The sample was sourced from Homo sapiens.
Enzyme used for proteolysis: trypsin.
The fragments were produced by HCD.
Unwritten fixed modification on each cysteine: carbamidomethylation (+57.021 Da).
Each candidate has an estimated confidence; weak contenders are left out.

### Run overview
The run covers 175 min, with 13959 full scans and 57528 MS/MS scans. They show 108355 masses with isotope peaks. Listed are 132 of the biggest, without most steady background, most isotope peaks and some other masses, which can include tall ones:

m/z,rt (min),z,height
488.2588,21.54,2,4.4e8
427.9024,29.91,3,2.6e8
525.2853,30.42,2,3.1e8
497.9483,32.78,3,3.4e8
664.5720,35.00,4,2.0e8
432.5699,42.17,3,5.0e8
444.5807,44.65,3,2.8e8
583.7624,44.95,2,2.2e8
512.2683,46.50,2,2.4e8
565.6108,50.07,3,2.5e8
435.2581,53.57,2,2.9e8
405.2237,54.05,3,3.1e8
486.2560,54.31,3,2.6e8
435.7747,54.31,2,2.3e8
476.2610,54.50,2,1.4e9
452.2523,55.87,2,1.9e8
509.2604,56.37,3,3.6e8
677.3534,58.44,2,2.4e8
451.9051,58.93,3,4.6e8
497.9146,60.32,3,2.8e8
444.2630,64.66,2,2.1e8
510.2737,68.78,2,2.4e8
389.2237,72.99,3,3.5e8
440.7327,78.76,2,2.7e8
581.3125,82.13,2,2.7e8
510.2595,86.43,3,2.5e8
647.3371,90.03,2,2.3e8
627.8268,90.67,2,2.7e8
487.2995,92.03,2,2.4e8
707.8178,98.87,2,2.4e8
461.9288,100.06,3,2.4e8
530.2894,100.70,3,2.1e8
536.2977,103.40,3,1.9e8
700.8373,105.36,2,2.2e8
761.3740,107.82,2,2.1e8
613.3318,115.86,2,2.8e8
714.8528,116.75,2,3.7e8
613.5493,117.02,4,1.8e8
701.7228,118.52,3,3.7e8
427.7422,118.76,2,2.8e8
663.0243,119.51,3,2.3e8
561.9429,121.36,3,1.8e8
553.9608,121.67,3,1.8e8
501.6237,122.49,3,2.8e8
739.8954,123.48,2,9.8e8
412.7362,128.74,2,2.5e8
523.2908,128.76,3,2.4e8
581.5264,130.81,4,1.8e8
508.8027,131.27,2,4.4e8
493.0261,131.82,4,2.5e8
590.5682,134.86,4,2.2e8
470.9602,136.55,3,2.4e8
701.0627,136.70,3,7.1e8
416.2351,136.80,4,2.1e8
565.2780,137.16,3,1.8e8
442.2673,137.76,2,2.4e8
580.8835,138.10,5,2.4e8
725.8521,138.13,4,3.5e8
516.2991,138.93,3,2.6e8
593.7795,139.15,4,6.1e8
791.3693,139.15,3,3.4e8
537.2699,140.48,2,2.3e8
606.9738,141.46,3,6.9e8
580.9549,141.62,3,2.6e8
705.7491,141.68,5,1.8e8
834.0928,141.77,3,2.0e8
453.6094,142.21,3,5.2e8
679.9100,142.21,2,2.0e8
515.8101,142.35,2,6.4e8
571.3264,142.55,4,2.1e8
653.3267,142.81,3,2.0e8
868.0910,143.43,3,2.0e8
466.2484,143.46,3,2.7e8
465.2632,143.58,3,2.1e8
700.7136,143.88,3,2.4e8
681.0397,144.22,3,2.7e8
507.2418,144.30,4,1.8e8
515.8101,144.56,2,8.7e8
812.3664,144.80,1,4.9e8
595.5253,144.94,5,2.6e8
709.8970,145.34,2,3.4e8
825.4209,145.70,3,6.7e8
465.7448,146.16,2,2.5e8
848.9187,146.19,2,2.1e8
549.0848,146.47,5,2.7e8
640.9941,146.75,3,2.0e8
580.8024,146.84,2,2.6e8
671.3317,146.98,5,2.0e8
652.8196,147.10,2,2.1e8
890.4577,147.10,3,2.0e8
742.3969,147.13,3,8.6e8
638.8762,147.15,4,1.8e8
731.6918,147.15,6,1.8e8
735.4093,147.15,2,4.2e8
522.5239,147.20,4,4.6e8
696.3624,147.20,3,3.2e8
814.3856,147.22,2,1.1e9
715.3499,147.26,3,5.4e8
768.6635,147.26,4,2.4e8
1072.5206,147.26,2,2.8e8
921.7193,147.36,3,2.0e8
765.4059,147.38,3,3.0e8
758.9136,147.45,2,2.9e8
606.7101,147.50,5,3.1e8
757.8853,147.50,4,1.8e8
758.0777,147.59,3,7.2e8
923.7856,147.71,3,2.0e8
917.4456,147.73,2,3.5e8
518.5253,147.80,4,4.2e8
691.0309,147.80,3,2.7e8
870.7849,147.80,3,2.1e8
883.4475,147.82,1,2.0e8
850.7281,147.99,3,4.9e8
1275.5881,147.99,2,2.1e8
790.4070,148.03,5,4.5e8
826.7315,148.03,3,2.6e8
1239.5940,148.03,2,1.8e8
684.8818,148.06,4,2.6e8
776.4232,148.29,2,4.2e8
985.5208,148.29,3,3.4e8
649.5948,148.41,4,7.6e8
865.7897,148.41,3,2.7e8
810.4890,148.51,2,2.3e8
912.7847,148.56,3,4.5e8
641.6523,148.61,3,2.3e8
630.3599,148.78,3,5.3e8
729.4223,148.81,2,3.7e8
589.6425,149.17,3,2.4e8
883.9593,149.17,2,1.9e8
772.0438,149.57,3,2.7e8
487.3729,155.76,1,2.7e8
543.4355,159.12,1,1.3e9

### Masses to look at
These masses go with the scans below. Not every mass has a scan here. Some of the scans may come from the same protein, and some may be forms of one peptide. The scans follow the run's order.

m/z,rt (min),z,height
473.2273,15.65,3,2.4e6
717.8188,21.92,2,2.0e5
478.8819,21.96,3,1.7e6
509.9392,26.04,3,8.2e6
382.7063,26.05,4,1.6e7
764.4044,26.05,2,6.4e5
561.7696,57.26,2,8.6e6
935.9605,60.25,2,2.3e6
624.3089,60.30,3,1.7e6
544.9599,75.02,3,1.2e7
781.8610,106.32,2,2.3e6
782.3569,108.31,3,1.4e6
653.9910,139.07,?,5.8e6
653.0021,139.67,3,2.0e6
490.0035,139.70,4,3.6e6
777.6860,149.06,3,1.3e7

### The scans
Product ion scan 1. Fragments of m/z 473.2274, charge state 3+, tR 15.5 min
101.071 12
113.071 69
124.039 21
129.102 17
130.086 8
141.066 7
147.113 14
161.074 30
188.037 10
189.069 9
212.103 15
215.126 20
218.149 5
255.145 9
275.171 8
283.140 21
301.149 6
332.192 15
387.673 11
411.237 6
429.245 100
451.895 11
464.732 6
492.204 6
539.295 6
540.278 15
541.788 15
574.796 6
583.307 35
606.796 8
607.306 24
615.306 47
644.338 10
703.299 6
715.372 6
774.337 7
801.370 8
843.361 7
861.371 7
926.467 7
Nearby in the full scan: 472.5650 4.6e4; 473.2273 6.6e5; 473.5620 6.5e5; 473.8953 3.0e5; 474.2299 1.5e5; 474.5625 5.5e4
Leading candidate: GMM[+15.9949]RPNASQPGGAK (leaning); GM[+15.9949]MRPNASQPGGAK (doubtful)
Protein: IQ motif and SEC7 domain-containing protein 2 (IQSEC2, Q5JU85)
Peak annotations (first sequence):
  101.071 Q immonium
  129.102 y1-H2O
  130.086 y1-NH3
  147.113 y1
  161.074 a2
  189.069 b2
  212.103 int(PN)
  215.126 y5++
  218.149 y2
  275.171 y3
  283.140 int(PNA)
  332.192 y4
  387.673 b7++
  429.245 y5
  451.895 precursor-CH4SO+++
  492.204 b4
  540.278 y6-NH3
  541.788 y11++
  583.307 y12-CH4SO++
  606.796 y12-NH3++
  615.306 y12++
  644.338 y7
  703.299 b6
  715.372 y8
  774.337 b7
  843.361 b8-H2O
  861.371 b8
  926.467 y10

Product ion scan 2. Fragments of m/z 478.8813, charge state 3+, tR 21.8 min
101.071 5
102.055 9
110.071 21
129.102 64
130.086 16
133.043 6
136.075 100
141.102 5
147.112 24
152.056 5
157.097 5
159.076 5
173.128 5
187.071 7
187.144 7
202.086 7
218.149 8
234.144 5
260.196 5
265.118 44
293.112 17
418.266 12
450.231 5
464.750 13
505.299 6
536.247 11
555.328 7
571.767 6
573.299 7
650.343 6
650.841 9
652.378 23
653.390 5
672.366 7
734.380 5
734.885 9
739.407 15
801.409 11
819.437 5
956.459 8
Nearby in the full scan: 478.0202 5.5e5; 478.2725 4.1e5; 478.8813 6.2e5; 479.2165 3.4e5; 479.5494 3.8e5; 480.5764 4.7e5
Leading candidate: YEADGCSPHGTLK (confident)
Protein: IQ motif and SEC7 domain-containing protein 2 (IQSEC2, Q5JU85)
Peak annotations:
  102.055 E immonium
  110.071 H immonium
  129.102 y1-H2O
  130.086 y1-NH3
  133.043 C(cam) immonium
  136.075 Y immonium
  147.112 y1
  159.076 int(GT)
  187.071 int(AD)
  260.196 y2
  265.118 a2
  293.112 b2
  418.266 y4
  536.247 y10++
  555.328 y5
  571.767 y11++
  652.378 y6
  739.407 y7
  956.459 y9

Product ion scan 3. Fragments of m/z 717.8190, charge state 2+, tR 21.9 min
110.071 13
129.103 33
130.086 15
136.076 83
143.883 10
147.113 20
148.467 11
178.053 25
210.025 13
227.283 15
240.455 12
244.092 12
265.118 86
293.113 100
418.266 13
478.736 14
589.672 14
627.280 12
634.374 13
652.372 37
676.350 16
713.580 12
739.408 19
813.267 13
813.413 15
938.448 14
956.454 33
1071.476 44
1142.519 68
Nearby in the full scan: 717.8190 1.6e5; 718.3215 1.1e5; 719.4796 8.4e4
The same neutral mass as scan 2, in a different charge state and at about the same time. Recurring here: that scan's b2, y1, y4, y6, y7 and y9.
Leading candidate: YEADGCSPHGTLK (confident)
Protein: IQ motif and SEC7 domain-containing protein 2 (IQSEC2, Q5JU85)
Peak annotations:
  110.071 H immonium
  129.103 y1-H2O
  130.086 y1-NH3
  136.076 Y immonium
  147.113 y1
  244.092 int(ADG)
  265.118 a2
  293.113 b2
  418.266 y4
  478.736 y9++
  627.280 y12-H2O++
  634.374 y6-H2O
  652.372 y6
  739.408 y7
  938.448 y9-H2O
  956.454 y9
  1071.476 y10
  1142.519 y11

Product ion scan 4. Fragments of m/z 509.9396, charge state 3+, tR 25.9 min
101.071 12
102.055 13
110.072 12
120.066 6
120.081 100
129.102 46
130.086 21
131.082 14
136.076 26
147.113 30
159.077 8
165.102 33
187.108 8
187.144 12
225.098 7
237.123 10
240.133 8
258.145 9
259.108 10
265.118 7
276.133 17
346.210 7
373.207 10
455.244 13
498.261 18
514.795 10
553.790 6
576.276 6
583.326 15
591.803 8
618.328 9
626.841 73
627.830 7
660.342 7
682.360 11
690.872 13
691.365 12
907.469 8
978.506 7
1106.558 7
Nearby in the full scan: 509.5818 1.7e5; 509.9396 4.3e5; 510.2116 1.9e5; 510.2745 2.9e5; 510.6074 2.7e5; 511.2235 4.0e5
Leading candidate: FQSHIRVQGEAQK (confident)
Protein: IQ motif and SEC7 domain-containing protein 2 (IQSEC2, Q5JU85)
Peak annotations:
  101.071 Q immonium
  102.055 E immonium
  110.072 H immonium
  120.081 F immonium
  129.102 y1-H2O
  130.086 y1-NH3
  147.113 y1
  225.098 int(SH)
  258.145 y2-NH3
  259.108 b2-NH3
  276.133 b2
  346.210 y3
  514.795 y9++
  583.326 y10++
  591.803 b10++
  626.841 y11++
  690.872 y12++

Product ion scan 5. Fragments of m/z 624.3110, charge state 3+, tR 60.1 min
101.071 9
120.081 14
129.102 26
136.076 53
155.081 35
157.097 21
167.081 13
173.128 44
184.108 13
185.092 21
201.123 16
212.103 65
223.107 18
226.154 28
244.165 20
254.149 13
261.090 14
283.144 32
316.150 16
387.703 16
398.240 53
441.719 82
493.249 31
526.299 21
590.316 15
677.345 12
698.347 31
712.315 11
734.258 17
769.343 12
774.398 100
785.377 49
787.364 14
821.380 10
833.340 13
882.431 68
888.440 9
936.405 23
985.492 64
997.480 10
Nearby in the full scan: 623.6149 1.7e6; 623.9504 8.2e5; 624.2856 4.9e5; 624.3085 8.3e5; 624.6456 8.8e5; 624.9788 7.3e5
Leading candidate: SIDAQSGAGVPNPSTSASPK (fairly confident)
Protein: NAD-dependent protein deacetylase sirtuin-2 (SIRT2, Q8IXJ6)
Peak annotations:
  101.071 Q immonium
  129.102 y1-H2O
  157.097 y3-H2O++
  173.128 a2
  201.123 b2
  226.154 y2-H2O
  244.165 y2
  254.149 int(GVP)
  316.150 b3
  387.703 y8++
  493.249 y10++
  590.316 y6
  677.345 y7
  769.343 b9-H2O
  774.398 y8
  787.364 b9
  888.440 y9
  985.492 y10

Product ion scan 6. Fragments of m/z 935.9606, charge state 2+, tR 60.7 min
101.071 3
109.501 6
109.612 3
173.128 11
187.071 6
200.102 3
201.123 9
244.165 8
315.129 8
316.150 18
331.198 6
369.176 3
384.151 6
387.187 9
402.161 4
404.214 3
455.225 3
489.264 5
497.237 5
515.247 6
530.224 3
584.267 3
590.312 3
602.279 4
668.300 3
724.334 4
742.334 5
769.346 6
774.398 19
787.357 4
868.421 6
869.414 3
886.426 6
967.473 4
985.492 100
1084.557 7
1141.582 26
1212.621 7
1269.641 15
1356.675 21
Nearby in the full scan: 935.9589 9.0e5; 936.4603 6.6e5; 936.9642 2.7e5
The same neutral mass as scan 5, at another charge. Recurring here: scan 5's b2, b3, b9, y2, y6, y8 and y10.
Leading candidate: SIDAQSGAGVPNPSTSASPK (confident)
Protein: NAD-dependent protein deacetylase sirtuin-2 (SIRT2, Q8IXJ6)
Peak annotations:
  101.071 Q immonium
  173.128 a2
  187.071 int(DA)
  200.102 int(AQ)
  201.123 b2
  244.165 y2
  315.129 int(DAQ)
  316.150 b3
  331.198 y3
  369.176 b4-H2O
  387.187 b4
  402.161 int(DAQS)
  489.264 y5
  497.237 b5-H2O
  515.247 b5
  584.267 b6-H2O
  590.312 y6
  602.279 b6
  769.346 b9-H2O
  774.398 y8
  787.357 b9
  868.421 b10-H2O
  886.426 b10
  985.492 y10
  1084.557 y11
  1141.582 y12
  1212.621 y13
  1269.641 y14
  1356.675 y15

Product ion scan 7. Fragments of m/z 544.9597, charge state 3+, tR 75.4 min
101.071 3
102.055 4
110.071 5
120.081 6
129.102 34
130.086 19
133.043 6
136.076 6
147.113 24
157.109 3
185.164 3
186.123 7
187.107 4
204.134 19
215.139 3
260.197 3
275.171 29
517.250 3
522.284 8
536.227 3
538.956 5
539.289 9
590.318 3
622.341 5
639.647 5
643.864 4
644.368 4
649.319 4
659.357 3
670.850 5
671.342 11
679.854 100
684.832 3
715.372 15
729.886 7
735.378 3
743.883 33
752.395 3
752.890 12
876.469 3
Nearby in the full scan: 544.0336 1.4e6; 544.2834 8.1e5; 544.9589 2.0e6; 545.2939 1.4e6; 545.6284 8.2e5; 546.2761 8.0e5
Leading candidate: RGALSSSLRDLSDAGK (fairly confident)
Protein: IQ motif and SEC7 domain-containing protein 2 (IQSEC2, Q5JU85)
Peak annotations:
  129.102 y1-H2O
  130.086 y1-NH3
  147.113 y1
  186.123 y2-H2O
  187.107 y2-NH3
  204.134 y2
  275.171 y3
  522.284 b10++
  538.956 precursor-H2O+++
  539.289 precursor-NH3+++
  590.318 y6
  622.341 b12++
  670.850 b13-H2O++
  671.342 b13-NH3++
  679.854 b13++
  715.372 b14++
  729.886 y15-H2O++
  743.883 b15++

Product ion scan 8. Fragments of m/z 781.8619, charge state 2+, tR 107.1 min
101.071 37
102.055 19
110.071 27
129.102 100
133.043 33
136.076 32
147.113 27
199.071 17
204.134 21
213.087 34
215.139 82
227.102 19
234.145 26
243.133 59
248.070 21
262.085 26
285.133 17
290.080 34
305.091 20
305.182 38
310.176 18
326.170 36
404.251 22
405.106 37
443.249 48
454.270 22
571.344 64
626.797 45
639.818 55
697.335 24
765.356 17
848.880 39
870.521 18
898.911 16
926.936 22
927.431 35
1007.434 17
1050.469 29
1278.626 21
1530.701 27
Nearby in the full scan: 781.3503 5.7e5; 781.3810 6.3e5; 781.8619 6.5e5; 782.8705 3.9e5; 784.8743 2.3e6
Leading candidate: CEDCQSLVKPDIV (fairly confident)
Protein: NAD-dependent protein deacetylase sirtuin-2 (SIRT2, Q8IXJ6)
Peak annotations:
  101.071 Q immonium
  102.055 E immonium
  133.043 a1
  262.085 a2
  290.080 b2
  405.106 b3
  443.249 y4
  571.344 y5
  870.521 y8

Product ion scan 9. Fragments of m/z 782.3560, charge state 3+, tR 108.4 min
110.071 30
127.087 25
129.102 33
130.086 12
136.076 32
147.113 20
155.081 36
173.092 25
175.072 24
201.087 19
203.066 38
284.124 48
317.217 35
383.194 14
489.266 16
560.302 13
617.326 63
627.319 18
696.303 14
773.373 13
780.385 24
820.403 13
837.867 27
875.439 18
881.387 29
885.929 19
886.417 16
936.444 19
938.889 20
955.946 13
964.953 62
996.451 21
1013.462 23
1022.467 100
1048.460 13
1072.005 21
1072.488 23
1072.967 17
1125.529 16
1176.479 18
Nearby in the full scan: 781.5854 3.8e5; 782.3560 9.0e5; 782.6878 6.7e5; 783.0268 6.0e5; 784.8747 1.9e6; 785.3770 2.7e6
Leading candidate: DSVN[+0.9840]GTMARSSLEDTYGAGDGLK (confident)
Protein: IQ motif and SEC7 domain-containing protein 2 (IQSEC2, Q5JU85)
Peak annotations:
  129.102 y1-H2O
  130.086 y1-NH3
  136.076 Y immonium
  147.113 y1
  175.072 a2
  203.066 b2
  284.124 b3-H2O
  317.217 y3
  489.266 y5
  560.302 y6
  617.326 y7
  780.385 y8
  820.403 y16++
  936.444 y18++
  955.946 y19-H2O++
  964.953 y19++
  1013.462 y20-H2O++
  1022.467 y20++
  1072.005 y21++

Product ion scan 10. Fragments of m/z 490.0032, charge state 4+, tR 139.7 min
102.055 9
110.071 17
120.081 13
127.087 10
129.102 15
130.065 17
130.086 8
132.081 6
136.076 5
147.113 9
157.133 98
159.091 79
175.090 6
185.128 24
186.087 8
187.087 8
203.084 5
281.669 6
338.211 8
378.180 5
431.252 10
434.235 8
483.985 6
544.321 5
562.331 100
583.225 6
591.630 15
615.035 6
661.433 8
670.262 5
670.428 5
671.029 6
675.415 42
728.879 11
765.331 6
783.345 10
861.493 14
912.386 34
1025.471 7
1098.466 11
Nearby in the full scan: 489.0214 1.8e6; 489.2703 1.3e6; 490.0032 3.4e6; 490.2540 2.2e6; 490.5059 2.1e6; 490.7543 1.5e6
Leading candidate: ALANMHESLEWLASRTK (fairly confident)
Protein: Exocyst complex component 4 (EXOC4, Q96A65)
Peak annotations:
  102.055 E immonium
  110.071 H immonium
  129.102 y1-H2O
  130.086 y1-NH3
  147.113 y1
  157.133 a2
  159.091 W immonium
  185.128 b2
  186.087 int(AN)
  281.669 y5++
  338.211 y6++
  431.252 y7++
  544.321 y5-H2O
  562.331 y5
  591.630 y15+++
  675.415 y6
  728.879 y12++
  861.493 y7

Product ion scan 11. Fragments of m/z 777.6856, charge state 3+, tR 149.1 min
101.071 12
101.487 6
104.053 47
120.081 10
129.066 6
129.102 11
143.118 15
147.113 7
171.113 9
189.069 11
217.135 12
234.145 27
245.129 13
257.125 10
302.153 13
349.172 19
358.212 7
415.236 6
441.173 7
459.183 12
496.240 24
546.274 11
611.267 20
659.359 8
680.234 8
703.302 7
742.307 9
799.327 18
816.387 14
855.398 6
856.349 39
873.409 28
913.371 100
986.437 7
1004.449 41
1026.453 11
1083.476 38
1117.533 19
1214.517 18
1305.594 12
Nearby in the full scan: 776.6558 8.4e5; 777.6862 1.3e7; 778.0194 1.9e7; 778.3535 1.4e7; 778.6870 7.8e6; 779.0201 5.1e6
Leading candidate: AGQSDPFLGMIMGLGGGMDFDSK (confident)
Protein: NAD-dependent protein deacetylase sirtuin-2 (SIRT2, Q8IXJ6)
Peak annotations:
  101.071 a2
  104.053 M immonium
  120.081 F immonium
  129.066 b2
  129.102 y1-H2O
  143.118 int(LG-CO)
  147.113 y1
  171.113 int(LG)
  189.069 int(GM)
  217.135 int(PF-CO)
  234.145 y2
  245.129 int(PF)
  257.125 b3
  302.153 int(LGM)
  349.172 y3
  358.212 int(PFL)
  415.236 int(PFLG)
  441.173 b5-H2O
  459.183 b5
  496.240 y4
  546.274 int(PFLGM)
  611.267 y5
  659.359 int(PFLGMI)
  703.302 b7
  742.307 y6
  799.327 y7
  816.387 b8
  855.398 b9-H2O
  856.349 y8
  873.409 b9
  913.371 y9
  986.437 b10-H2O
  1004.449 b10
  1026.453 y10
  1083.476 y11
  1117.533 b11
  1214.517 y12
  1305.594 b13

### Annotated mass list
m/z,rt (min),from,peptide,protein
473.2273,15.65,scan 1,GMM[+15.9949]RPNASQPGGAK (site uncertain),IQSEC2
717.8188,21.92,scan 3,YEADGCSPHGTLK,IQSEC2
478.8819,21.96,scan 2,YEADGCSPHGTLK,IQSEC2
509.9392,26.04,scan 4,FQSHIRVQGEAQK,IQSEC2
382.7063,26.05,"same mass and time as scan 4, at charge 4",FQSHIRVQGEAQK,IQSEC2
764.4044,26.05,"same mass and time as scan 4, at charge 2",FQSHIRVQGEAQK,IQSEC2
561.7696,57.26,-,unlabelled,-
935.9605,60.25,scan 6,SIDAQSGAGVPNPSTSASPK,SIRT2
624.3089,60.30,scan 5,SIDAQSGAGVPNPSTSASPK,SIRT2
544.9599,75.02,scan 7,RGALSSSLRDLSDAGK,IQSEC2
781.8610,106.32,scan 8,CEDCQSLVKPDIV,SIRT2
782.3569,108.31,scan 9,DSVN[+0.9840]GTMARSSLEDTYGAGDGLK,IQSEC2
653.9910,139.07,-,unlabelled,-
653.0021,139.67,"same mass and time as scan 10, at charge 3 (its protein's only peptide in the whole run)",ALANMHESLEWLASRTK,EXOC4 (rests on one peptide)
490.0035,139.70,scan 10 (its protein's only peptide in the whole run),ALANMHESLEWLASRTK,EXOC4 (rests on one peptide)
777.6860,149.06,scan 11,AGQSDPFLGMIMGLGGGMDFDSK,SIRT2

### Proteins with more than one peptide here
- Scans 1, 2, 3, 4, 7 and 9: 5 peptides of IQ motif and SEC7 domain-containing protein 2 (IQSEC2, Q5JU85). These scans cover residues 621-633, 840-852 and 1100-1152 of its 1488 residues.
- Scans 5, 6, 8 and 11: 3 peptides of NAD-dependent protein deacetylase sirtuin-2 (SIRT2, Q8IXJ6). These scans cover residues 221-233, 290-312 and 351-370 of its 389 residues.